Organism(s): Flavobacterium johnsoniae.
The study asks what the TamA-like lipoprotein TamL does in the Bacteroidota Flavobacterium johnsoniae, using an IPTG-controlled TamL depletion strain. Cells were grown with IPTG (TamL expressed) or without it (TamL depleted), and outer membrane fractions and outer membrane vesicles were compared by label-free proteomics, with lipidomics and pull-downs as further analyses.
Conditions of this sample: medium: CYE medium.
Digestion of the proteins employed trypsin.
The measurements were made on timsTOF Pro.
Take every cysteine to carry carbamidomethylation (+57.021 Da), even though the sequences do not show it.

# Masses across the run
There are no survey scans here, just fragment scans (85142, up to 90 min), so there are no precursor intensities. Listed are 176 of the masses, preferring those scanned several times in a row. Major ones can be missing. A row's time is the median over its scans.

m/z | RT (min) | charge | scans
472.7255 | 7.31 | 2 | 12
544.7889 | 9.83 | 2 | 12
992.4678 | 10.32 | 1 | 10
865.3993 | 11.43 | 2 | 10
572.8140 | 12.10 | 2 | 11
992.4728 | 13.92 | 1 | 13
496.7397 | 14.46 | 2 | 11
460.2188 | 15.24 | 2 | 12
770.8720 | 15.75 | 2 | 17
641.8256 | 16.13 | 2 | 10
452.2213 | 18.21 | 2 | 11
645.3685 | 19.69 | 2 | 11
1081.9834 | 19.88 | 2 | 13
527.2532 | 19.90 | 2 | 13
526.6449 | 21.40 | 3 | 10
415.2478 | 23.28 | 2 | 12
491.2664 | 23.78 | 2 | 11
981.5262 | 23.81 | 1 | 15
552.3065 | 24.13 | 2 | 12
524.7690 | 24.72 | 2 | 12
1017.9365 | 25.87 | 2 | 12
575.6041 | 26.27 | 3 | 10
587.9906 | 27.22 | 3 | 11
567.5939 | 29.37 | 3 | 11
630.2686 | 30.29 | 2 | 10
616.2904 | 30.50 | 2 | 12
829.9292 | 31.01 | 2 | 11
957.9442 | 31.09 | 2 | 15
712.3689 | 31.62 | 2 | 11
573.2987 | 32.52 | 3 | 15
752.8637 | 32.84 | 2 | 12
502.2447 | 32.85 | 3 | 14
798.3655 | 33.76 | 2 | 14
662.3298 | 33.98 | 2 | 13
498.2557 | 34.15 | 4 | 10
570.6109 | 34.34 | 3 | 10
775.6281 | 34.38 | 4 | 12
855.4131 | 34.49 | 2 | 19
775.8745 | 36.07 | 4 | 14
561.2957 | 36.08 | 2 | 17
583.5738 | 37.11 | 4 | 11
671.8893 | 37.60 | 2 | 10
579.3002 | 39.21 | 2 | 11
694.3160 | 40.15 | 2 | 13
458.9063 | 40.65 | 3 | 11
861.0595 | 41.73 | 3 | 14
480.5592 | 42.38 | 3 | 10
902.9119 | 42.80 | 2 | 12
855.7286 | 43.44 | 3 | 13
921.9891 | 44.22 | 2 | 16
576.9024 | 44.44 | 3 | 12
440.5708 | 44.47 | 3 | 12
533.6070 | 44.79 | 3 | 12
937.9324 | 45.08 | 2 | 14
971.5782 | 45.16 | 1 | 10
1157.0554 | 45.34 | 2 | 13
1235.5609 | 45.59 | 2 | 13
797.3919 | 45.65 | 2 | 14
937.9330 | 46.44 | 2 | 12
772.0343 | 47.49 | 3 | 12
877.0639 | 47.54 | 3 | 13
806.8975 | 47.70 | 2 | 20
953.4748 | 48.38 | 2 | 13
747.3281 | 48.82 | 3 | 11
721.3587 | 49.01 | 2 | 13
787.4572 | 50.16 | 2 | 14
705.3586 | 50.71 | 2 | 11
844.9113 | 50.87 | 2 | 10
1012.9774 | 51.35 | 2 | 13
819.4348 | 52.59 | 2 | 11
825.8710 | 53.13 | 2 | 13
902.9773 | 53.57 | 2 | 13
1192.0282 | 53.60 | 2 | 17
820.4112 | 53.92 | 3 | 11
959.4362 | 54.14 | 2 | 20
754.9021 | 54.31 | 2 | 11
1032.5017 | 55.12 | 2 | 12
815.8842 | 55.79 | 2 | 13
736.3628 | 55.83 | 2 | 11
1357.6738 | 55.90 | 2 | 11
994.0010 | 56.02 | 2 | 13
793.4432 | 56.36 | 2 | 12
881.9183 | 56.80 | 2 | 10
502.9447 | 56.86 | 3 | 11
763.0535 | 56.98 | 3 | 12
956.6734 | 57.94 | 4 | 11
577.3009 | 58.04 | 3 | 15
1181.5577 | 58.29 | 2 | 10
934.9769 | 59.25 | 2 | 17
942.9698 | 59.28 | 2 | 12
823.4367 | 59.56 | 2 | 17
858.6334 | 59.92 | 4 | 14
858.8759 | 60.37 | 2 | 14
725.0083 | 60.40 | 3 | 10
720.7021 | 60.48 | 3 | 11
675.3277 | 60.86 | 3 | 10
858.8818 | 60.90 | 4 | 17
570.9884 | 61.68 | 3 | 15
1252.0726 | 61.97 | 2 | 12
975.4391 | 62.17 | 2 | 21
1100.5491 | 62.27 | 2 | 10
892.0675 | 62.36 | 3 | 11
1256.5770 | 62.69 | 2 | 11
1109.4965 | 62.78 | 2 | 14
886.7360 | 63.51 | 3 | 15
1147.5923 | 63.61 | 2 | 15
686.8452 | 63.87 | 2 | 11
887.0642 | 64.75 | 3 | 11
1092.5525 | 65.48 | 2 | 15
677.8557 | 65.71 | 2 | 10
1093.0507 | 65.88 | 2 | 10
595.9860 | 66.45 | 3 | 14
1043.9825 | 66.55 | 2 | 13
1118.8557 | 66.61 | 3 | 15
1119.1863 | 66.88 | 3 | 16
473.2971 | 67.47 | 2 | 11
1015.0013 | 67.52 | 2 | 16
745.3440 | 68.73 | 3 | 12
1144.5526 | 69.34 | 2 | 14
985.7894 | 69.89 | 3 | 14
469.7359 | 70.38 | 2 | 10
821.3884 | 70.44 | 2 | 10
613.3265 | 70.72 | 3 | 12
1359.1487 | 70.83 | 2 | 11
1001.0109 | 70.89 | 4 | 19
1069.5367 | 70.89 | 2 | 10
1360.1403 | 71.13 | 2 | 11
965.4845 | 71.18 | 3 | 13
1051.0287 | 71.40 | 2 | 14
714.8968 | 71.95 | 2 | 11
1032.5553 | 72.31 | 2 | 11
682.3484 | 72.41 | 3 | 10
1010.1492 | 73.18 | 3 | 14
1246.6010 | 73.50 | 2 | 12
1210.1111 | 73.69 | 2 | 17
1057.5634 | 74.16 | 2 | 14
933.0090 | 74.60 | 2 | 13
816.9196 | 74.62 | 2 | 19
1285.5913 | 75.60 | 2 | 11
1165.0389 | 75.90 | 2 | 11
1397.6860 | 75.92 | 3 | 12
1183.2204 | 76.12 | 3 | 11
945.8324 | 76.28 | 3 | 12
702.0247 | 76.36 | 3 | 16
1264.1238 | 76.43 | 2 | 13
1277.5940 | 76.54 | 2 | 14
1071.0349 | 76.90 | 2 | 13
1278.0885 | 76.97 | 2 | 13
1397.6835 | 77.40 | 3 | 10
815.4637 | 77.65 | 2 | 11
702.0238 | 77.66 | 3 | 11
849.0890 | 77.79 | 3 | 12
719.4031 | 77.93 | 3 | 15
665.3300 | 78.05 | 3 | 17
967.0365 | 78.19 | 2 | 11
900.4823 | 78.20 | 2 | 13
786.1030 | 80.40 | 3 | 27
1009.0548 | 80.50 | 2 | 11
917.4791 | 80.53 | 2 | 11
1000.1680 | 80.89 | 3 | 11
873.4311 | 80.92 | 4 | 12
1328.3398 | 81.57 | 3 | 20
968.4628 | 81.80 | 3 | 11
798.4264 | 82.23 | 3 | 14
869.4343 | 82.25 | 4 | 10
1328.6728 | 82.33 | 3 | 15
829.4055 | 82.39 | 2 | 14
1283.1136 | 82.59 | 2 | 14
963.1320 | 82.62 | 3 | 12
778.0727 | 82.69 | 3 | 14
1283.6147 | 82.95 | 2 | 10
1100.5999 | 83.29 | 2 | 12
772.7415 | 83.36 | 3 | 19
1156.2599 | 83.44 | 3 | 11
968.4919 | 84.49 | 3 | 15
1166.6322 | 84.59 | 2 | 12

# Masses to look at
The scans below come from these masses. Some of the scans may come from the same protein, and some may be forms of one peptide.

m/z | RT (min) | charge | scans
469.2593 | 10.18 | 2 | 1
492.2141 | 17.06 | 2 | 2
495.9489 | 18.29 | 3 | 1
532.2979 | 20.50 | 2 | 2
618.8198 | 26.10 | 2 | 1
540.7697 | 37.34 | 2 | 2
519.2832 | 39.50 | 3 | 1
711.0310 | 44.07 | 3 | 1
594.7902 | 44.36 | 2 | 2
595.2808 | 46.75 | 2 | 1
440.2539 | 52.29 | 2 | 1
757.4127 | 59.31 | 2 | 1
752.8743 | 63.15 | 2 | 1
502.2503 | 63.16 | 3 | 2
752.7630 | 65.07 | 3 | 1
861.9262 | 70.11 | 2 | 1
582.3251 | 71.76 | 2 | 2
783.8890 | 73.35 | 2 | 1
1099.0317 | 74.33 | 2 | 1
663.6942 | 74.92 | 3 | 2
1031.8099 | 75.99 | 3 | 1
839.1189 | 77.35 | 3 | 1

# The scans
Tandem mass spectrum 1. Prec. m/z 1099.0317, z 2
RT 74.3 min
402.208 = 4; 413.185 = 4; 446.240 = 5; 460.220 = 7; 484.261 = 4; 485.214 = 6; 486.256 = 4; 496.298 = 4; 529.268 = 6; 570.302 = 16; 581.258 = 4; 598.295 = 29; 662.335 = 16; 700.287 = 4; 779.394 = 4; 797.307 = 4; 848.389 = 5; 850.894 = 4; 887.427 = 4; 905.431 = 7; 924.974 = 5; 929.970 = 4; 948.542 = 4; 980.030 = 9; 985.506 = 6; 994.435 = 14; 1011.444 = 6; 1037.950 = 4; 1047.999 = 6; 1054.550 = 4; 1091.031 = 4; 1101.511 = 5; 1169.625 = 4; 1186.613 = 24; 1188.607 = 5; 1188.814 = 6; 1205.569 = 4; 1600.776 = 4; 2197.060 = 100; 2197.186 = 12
Candidates:
- NNQQISYYPIAGWELSADK (confidence 90%)
Source protein: DUF4861 domain-containing protein (SAMN05444388_11299, A0A1M5TZ31)
Annotation: 485.21: b4; 570.30: a5; 581.26: b5-17; 598.30: b5; 662.34: y6; 848.39: b7; 887.43: y8-18; 905.43: y8; 994.44: b8-17; 1011.44: b8; 1186.61: y11; 2197.06: precursor

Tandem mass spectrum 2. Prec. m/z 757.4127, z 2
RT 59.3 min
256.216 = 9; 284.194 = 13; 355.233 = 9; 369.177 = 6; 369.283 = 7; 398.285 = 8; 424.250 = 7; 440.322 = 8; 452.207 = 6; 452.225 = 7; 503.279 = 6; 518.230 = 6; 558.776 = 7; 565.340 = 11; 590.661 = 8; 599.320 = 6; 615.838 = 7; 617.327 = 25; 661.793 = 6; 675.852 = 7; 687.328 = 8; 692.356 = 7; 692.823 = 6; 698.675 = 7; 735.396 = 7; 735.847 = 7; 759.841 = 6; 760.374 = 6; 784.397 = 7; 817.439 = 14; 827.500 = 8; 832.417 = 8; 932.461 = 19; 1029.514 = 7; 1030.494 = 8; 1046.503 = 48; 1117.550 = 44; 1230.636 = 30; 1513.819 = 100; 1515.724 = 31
Candidates:
- LGILANDTVNNIEK (confidence 99%)
Source protein: DUF4861 domain-containing protein (SAMN05444388_11299, A0A1M5TZ31)
Annotation: 284.19: b3; 355.23: int GILA; 503.28: y4; 565.34: b6-17; 599.32: y5-18; 617.33: y5; 692.36: y13-17(2+); 817.44: y7; 932.46: y8; 1046.50: y9; 1117.55: y10; 1230.64: y11; 1513.82: precursor

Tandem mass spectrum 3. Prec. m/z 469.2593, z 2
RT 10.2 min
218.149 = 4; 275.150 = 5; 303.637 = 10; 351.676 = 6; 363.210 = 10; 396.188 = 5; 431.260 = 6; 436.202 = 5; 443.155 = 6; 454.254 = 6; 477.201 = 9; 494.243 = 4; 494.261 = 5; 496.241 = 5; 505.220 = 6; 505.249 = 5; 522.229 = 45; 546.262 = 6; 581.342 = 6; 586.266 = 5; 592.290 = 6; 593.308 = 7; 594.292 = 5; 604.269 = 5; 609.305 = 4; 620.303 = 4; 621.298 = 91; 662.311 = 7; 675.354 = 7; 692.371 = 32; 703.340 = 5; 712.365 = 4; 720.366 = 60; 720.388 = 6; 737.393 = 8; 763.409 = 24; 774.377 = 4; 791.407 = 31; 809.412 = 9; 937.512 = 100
Candidates:
- RYDSVVAK (confidence 90%)
Source protein: Glycosyltransferase (BKM63_01930, A0A1J7CQZ4)
Annotation: 218.15: y2; 522.23: b4; 604.27: b5-17; 621.30: b5; 692.37: a6; 703.34: b6-17; 720.37: b6; 763.41: a7; 774.38: b7-17; 791.41: b7; 937.51: precursor

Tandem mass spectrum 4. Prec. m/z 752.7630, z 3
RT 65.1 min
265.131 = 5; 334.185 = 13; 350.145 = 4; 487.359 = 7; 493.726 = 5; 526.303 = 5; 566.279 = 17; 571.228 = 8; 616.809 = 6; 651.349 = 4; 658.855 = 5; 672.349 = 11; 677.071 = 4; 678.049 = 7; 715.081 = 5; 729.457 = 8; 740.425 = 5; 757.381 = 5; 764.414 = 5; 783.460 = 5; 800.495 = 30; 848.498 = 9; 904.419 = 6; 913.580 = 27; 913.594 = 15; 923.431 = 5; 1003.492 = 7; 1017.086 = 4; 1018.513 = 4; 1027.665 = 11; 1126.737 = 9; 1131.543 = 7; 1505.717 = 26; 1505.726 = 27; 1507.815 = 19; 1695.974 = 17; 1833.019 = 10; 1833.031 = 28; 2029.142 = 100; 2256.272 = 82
Candidates:
- NLPVHPDTQEVLLANQVLKK (confidence 90%)
Source protein: DUF4861 domain-containing protein (SAMN05444388_11299, A0A1M5TZ31)
Annotation: 334.19: int PVH; 350.15: int HPD; 487.36: y4; 566.28: b10(2+); 672.35: b12(2+); 729.46: y6; 764.41: b14(2+); 783.46: y7-17; 800.50: y7; 848.50: y15(2+); 913.58: y8; 1131.54: b10; 1695.97: y15; 1833.02: y16; 2029.14: y18; 2256.27: precursor

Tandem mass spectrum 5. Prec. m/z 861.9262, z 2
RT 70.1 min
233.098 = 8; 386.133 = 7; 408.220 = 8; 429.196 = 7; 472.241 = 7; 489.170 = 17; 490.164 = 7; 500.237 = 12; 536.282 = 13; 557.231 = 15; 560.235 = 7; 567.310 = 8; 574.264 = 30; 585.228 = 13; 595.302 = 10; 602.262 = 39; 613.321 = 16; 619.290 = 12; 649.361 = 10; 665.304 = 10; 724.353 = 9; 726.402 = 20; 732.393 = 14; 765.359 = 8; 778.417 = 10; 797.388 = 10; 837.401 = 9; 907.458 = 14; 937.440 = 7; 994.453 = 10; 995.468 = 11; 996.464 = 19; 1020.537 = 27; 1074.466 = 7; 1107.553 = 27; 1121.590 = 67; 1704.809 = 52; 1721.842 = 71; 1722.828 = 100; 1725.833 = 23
Candidates:
- MENNITLEEIQNFK (confidence 99%)
Source protein: Amino acid/peptide transporter (Fjoh_1421, A5FK09)
Annotation: 233.10: a2; 408.22: y3; 489.17: b4; 536.28: y4; 574.26: a5; 585.23: b5-17; 602.26: b5; 649.36: y5; 778.42: y6; 907.46: y7; 1020.54: y8; 1074.47: b9; 1121.59: y9; 1722.83: precursor
Further peaks fit a co-eluting peptide: EELAGIIGTATESCIR/2 at m/z 860.43, with 500.24: b5; 613.32: b6; 726.40: b7; 765.36: y6; 937.44: y8; 1107.55: y10

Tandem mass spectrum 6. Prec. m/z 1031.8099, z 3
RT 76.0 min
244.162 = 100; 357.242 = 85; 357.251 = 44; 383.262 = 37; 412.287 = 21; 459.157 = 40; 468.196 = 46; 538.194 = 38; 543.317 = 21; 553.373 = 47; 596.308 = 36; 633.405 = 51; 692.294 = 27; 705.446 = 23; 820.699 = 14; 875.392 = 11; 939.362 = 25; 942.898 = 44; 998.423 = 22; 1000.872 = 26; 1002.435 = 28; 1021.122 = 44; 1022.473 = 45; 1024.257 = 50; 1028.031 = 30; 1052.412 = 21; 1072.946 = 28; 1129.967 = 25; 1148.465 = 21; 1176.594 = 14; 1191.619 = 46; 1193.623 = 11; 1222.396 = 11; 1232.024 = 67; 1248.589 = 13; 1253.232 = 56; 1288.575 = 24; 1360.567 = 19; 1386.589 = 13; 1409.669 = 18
Candidates:
- VLLGGLTCDSDDYYNSEQNMNAIYLPK (confidence 60%)
Source protein: Arginine decarboxylase (SAMN05444388_11542, A0A1M6TK70), if the peptide is right
Annotation: 244.16: y2; 357.25: y3; 383.26: b4; 553.37: b6; 596.31: y10(2+); 633.41: y5; 1191.62: y10

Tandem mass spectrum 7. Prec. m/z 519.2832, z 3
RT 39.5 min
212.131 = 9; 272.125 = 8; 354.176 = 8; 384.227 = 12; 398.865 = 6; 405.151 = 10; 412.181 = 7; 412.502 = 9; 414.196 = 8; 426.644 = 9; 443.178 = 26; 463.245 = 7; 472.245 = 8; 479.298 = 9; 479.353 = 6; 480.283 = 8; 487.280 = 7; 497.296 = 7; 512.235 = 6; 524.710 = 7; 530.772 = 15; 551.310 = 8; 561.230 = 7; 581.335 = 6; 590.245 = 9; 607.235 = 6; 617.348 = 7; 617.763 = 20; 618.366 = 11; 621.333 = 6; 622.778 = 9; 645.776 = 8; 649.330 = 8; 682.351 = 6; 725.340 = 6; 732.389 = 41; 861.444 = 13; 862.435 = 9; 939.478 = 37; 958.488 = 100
Candidates:
- KTPGITPEDVGINSK (confidence 90%)
Source protein: DUF4861 domain-containing protein (SAMN05444388_11299, A0A1M5TZ31)
Annotation: 272.13: int DVG; 384.23: b4; 443.18: int TPED; 479.30: b5-18; 480.28: b5-17; 581.34: b6-17; 732.39: y7; 861.44: y8; 939.48: b9; 958.49: y9

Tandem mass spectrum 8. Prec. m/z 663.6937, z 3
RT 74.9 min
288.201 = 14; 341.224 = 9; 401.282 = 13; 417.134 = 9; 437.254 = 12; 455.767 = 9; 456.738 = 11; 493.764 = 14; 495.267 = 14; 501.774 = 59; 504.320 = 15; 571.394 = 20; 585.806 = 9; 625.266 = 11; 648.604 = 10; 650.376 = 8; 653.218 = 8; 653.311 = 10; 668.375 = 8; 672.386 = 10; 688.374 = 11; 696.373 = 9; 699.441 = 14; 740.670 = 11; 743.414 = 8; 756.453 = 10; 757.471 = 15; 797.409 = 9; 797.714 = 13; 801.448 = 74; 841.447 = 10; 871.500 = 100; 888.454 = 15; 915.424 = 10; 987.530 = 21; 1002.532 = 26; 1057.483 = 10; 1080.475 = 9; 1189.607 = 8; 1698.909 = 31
Candidates:
- YKPAEVLWMN[Deamidated]GQGILIR (confidence 95%)
Source protein: Diaminopimelate decarboxylase (lysA, A5FHY9)
Annotation: 288.20: y2; 401.28: y3; 501.77: y9(2+); 571.39: y5; 688.37: b6; 696.37: int PAEVLW; 699.44: y6; 801.45: b7; 871.50: y8; 987.53: b8; 1002.53: y9

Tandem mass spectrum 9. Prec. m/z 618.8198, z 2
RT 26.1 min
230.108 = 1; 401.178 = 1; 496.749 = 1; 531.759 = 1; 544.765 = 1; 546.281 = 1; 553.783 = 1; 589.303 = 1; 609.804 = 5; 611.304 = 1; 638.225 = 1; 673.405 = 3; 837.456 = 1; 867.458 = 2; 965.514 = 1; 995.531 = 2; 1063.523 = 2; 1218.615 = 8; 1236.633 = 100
Candidates:
- RDEYISNIAR (confidence 90%)
Source protein: Arginine decarboxylase (SAMN05444388_11542, A0A1M6TK70)
Annotation: 401.18: b3; 531.76: b9(2+); 609.80: precursor-18(2+); 673.41: y6; 965.51: y8; 1063.52: y9-17; 1236.63: precursor

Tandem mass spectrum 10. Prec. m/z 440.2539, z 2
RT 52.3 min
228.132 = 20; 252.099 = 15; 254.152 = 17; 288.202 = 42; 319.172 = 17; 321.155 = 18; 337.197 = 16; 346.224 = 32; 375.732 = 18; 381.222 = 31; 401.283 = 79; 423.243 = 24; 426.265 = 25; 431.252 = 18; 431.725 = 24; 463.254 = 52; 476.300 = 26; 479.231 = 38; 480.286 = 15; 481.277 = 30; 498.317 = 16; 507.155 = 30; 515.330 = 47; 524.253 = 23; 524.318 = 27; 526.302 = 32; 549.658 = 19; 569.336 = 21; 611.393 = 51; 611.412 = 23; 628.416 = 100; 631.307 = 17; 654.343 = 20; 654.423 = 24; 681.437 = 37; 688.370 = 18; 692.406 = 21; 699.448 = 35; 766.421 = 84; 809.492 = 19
Candidates: no peptide assigned

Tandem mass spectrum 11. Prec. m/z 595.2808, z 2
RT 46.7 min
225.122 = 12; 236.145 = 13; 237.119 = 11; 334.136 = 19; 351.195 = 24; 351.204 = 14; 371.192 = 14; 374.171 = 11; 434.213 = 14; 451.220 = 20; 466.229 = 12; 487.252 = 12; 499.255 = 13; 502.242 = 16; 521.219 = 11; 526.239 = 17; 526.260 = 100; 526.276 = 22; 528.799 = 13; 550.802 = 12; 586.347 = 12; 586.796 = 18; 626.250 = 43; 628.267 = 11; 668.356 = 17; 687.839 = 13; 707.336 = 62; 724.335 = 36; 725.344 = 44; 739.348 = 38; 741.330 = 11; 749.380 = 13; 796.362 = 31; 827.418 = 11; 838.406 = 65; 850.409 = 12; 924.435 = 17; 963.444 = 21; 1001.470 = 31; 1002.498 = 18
Candidates:
- STYVICN[Deamidated]GFK (confidence 99%)
Source protein: Arginine decarboxylase (SAMN05444388_11542, A0A1M6TK70)
Annotation: 334.14: b3-18; 351.20: y3; 451.22: b4; 466.23: y4; 626.25: y5; 724.34: b6; 739.35: y6; 838.41: y7; 1001.47: y8

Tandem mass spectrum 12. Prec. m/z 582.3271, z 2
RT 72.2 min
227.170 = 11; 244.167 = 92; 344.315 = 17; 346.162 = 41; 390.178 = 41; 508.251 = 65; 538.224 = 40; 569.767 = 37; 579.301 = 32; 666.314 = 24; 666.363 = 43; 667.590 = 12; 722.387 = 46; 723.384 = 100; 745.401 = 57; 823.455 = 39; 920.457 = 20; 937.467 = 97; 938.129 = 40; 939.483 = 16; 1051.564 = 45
Candidates:
- IIDVGFGFAPK (confidence 90%)
Source protein: DUF4421 domain-containing protein (SAMN05444388_108129, A0A1M5RFH8)
Annotation: 244.17: y2; 666.36: y6; 723.38: y7; 920.46: y9-17; 937.47: y9

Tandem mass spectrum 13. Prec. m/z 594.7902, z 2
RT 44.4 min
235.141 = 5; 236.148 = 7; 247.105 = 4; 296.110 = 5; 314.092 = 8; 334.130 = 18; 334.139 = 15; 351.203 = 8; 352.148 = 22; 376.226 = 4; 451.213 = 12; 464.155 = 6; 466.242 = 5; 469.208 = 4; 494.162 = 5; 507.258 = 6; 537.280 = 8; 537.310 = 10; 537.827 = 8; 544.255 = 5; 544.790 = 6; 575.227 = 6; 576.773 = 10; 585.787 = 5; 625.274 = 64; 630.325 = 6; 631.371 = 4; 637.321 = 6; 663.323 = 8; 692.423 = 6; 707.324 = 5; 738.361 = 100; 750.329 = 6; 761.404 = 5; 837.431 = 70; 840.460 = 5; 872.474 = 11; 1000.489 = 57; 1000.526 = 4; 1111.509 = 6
Against scan 11, this peptide measures about 0.98 Da lighter. Recurring here: scan 11's b4 and y3. Moved by the same mass: that scan's y5 to 625.27, y6 to 738.36, y7 to 837.43, y8 to 1000.49.
Candidates:
- STYVICNGFK (confidence 99%)
Source protein: Arginine decarboxylase (SAMN05444388_11542, A0A1M6TK70)
Annotation: 334.14: b3-18; 351.20: y3; 352.15: b3; 451.21: b4; 585.79: precursor-18(2+); 625.27: y5; 738.36: y6; 837.43: y7; 1000.49: y8

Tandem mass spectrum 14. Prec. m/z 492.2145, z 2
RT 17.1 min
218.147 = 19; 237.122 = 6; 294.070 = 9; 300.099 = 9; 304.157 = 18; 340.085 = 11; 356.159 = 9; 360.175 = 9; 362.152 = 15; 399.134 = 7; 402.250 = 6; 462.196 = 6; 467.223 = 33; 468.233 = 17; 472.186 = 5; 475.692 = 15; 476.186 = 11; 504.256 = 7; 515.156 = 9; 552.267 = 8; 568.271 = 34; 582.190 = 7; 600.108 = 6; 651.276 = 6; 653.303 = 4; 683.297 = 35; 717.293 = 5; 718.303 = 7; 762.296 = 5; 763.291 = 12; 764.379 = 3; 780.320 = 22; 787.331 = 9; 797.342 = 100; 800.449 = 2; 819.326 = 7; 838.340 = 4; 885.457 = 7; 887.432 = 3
Candidates:
- WNDTYER (confidence 99%)
Source protein: Arginine decarboxylase (SAMN05444388_11542, A0A1M6TK70)
Annotation: 304.16: y2; 467.22: y3; 568.27: y4; 683.30: y5; 797.34: y6

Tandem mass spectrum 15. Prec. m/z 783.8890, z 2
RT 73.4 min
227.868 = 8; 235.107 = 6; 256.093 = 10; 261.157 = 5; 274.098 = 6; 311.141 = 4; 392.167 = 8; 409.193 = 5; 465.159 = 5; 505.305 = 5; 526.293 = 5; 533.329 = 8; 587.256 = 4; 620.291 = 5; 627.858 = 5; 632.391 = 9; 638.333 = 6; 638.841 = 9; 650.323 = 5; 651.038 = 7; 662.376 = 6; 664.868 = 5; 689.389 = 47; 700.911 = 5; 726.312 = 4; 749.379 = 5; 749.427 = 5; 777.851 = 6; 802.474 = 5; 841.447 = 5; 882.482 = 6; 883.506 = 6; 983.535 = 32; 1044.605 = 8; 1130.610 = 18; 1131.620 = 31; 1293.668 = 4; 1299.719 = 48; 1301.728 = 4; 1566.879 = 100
Candidates:
- DSAYFTSYVTTLAK (confidence 90%)
Source protein: DUF4861 domain-containing protein (SAMN05444388_11299, A0A1M5TZ31)
Annotation: 256.09: b3-18; 274.10: b3; 533.33: y5; 632.39: y6; 638.33: y11-18(2+); 882.48: y8; 983.54: y9; 1130.61: y10; 1293.67: y11

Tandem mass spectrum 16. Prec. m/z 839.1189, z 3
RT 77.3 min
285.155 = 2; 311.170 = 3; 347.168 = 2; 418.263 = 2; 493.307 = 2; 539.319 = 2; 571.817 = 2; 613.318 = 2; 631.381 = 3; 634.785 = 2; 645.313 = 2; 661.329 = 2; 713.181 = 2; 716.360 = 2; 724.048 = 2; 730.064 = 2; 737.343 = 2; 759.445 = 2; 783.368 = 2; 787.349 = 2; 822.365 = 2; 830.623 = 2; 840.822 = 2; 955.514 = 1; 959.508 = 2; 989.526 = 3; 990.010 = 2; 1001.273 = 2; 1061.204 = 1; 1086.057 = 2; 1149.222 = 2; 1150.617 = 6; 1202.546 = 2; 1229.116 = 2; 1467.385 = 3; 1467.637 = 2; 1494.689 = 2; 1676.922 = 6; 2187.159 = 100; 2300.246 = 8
Candidates:
- NTIPIIDNYEELDLLQGEIKGK (confidence 90%)
Source protein: Arginine decarboxylase (SAMN05444388_11542, A0A1M6TK70)
Annotation: 311.17: b3-18; 493.31: y9(2+); 539.32: b5; 631.38: y6; 716.36: int PIIDNY; 759.45: y7; 1150.62: y20(2+); 2187.16: y19; 2300.25: y20

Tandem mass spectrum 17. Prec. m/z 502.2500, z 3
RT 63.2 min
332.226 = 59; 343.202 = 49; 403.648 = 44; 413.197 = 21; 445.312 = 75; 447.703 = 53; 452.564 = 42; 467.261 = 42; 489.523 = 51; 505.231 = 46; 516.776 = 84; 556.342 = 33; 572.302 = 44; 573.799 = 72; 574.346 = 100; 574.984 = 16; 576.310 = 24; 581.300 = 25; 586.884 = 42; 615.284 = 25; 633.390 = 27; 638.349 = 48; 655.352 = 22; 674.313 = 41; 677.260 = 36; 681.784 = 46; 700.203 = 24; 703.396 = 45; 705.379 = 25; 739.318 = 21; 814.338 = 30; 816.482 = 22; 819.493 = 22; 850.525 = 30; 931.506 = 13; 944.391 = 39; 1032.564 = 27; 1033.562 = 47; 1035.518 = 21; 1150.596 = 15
Candidates:
- DDIETDIEELGKK (confidence 99%)
Source protein: Diaminopimelate decarboxylase (lysA, A5FHY9)
Annotation: 332.23: y3; 343.20: y6-18(2+); 445.31: y4; 516.78: y9(2+); 556.34: y5-18; 572.30: y10-18(2+); 574.35: y5; 581.30: y10(2+); 703.40: y6; 816.48: y7; 931.51: y8; 1032.56: y9

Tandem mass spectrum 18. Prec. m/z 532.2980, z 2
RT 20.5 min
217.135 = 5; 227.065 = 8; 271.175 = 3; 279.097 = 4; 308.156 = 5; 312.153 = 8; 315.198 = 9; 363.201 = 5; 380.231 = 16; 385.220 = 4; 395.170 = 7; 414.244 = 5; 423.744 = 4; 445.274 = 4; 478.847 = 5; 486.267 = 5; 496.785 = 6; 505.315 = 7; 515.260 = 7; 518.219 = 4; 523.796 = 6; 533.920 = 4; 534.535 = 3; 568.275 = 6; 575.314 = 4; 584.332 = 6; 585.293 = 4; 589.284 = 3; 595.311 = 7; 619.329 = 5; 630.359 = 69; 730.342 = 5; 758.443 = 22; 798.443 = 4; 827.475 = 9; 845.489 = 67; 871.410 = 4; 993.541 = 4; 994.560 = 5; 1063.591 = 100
Candidates:
- AFSKVENLR (confidence 99%)
Source protein: Diaminopimelate decarboxylase (lysA, A5FHY9)
Annotation: 271.18: y2-17; 363.20: int FSK; 385.22: y3-17; 414.24: y7-18(2+); 496.79: y8(2+); 630.36: y5; 758.44: y6; 827.48: y7-18; 845.49: y7; 1063.59: precursor

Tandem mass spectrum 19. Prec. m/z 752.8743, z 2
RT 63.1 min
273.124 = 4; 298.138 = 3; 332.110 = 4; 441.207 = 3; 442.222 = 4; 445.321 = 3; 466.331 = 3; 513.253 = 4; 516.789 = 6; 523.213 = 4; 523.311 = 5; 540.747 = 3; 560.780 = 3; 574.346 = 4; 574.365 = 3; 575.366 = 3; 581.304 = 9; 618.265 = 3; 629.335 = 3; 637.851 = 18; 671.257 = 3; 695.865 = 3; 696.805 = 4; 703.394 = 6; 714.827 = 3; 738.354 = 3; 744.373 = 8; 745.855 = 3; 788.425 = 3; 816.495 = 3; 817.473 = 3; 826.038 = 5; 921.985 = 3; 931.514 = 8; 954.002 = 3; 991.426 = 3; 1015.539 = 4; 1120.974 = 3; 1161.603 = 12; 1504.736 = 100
The same neutral mass as scan 17, in a different charge state and at about the same time. Recurring here: scan 17's y4, y6, y7, y8, y9(2+) and y10(2+).
Candidates:
- DDIETDIEELGKK (confidence 99%)
Source protein: Diaminopimelate decarboxylase (lysA, A5FHY9)
Annotation: 445.32: y4; 516.79: y9(2+); 574.37: y5; 581.30: y10(2+); 629.34: y11-17(2+); 637.85: y11(2+); 671.26: b6-18; 703.39: y6; 744.37: precursor-17(2+); 816.50: y7; 931.51: y8; 1015.54: y9-17; 1161.60: y10

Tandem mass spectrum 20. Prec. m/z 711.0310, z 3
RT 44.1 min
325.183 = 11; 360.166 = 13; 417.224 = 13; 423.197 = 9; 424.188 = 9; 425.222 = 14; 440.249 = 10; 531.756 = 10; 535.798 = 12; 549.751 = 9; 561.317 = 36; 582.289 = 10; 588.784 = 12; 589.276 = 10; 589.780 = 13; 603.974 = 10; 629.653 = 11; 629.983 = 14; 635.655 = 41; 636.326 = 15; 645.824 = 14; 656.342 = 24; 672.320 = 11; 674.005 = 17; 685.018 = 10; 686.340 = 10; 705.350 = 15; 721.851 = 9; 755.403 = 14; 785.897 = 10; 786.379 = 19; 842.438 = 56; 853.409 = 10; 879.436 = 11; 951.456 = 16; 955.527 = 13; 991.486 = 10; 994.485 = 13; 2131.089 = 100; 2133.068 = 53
Candidates:
- INPHVMAGGNANISVGHIDSK (confidence 90%)
Source protein: Diaminopimelate decarboxylase (lysA, A5FHY9)
Annotation: 325.18: b3; 423.20: int GHID; 531.76: b11(2+); 561.32: b5; 582.29: y5-17; 588.78: b12(2+); 636.33: b13-18(2+); 656.34: y6; 705.35: precursor-17(3+); 755.40: y7; 785.90: y16(2+); 842.44: y8; 955.53: y9; 991.49: b10; 2131.09: precursor

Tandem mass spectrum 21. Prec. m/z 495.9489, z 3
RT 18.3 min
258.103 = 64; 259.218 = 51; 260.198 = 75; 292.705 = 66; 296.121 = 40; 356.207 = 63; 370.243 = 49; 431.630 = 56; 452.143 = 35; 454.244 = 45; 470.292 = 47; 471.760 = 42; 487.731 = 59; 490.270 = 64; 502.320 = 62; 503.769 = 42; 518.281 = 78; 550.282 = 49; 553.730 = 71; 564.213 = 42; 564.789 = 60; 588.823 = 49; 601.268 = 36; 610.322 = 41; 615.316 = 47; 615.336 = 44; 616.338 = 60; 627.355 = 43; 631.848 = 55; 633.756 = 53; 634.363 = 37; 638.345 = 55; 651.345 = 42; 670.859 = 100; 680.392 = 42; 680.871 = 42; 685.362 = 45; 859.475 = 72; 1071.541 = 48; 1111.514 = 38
Candidates:
- KQIQENDKLELK (confidence 90%)
Source protein: Arginine decarboxylase (SAMN05444388_11542, A0A1M6TK70)
Annotation: 260.20: y2; 370.24: b3; 490.27: precursor-17(3+); 502.32: y4; 550.28: y9-17(2+); 610.32: b5-17; 615.34: y10(2+); 627.36: b5; 670.86: y11-17(2+); 859.48: y7

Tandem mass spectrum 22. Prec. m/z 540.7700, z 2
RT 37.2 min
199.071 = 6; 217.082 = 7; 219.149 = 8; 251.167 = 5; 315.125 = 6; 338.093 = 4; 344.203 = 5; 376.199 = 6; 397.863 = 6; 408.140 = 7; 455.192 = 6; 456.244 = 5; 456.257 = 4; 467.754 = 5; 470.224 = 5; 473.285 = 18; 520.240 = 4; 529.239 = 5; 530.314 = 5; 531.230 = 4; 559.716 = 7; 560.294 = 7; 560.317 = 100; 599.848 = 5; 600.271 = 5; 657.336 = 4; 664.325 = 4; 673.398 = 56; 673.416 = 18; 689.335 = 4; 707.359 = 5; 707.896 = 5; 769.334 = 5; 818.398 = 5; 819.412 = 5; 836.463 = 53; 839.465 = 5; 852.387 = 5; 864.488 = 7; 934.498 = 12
Candidates:
- DEYISNIAR (confidence 99%)
Source protein: Arginine decarboxylase (SAMN05444388_11542, A0A1M6TK70)
Annotation: 217.08: a2; 408.14: b3; 456.26: y4-17; 473.29: y4; 560.32: y5; 673.40: y6; 836.46: y7

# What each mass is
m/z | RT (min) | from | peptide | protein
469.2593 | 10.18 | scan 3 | RYDSVVAK | Glycosyltransferase (A0A1J7CQZ4)
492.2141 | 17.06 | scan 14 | WNDTYER | Arginine decarboxylase (A0A1M6TK70)
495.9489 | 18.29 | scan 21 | KQIQENDKLELK | Arginine decarboxylase (A0A1M6TK70)
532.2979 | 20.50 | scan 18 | AFSKVENLR | lysA
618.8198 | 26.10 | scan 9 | RDEYISNIAR | Arginine decarboxylase (A0A1M6TK70)
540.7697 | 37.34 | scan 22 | DEYISNIAR | Arginine decarboxylase (A0A1M6TK70)
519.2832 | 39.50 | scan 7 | KTPGITPEDVGINSK | DUF4861 domain-containing protein (A0A1M5TZ31)
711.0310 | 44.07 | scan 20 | INPHVMAGGNANISVGHIDSK | lysA
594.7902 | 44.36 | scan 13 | STYVICNGFK | Arginine decarboxylase (A0A1M6TK70)
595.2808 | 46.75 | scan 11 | STYVICN[Deamidated]GFK | Arginine decarboxylase (A0A1M6TK70)
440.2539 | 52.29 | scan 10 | no label | -
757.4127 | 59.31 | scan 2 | LGILANDTVNNIEK | DUF4861 domain-containing protein (A0A1M5TZ31)
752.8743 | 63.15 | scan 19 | DDIETDIEELGKK | lysA
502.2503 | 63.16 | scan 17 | DDIETDIEELGKK | lysA
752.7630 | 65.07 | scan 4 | NLPVHPDTQEVLLANQVLKK | DUF4861 domain-containing protein (A0A1M5TZ31)
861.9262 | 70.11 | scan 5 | MENNITLEEIQNFK | Amino acid/peptide transporter (A5FK09)
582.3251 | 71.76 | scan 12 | IIDVGFGFAPK | DUF4421 domain-containing protein (A0A1M5RFH8)
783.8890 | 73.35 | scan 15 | DSAYFTSYVTTLAK | DUF4861 domain-containing protein (A0A1M5TZ31)
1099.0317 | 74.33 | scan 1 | NNQQISYYPIAGWELSADK | DUF4861 domain-containing protein (A0A1M5TZ31)
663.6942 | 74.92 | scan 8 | YKPAEVLWMN[Deamidated]GQGILIR | lysA
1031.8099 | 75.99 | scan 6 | VLLGGLTCDSDDYYNSEQNMNAIYLPK (uncertain) | Arginine decarboxylase (A0A1M6TK70), if the peptide is right
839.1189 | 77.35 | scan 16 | NTIPIIDNYEELDLLQGEIKGK | Arginine decarboxylase (A0A1M6TK70)

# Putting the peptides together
- Scans 1, 2, 4, 7 and 15: 5 peptides of DUF4861 domain-containing protein (SAMN05444388_11299, A0A1M5TZ31). These scans cover residues 128-147, 183-197, 238-251, 383-401 and 405-418 of its 429 residues.
- Scans 8, 17, 18, 19 and 20: 4 peptides of Diaminopimelate decarboxylase (lysA, A5FHY9). These scans cover residues 35-43, 134-154, 226-238 and 368-384 of its 407 residues.
- Scans 9, 11, 13, 14, 16, 21 and 22: 6 peptides of Arginine decarboxylase (SAMN05444388_11542, A0A1M6TK70). These scans cover residues 125-144, 152-173, 208-219 and 362-368 of its 467 residues. Scan 6 may belong here too.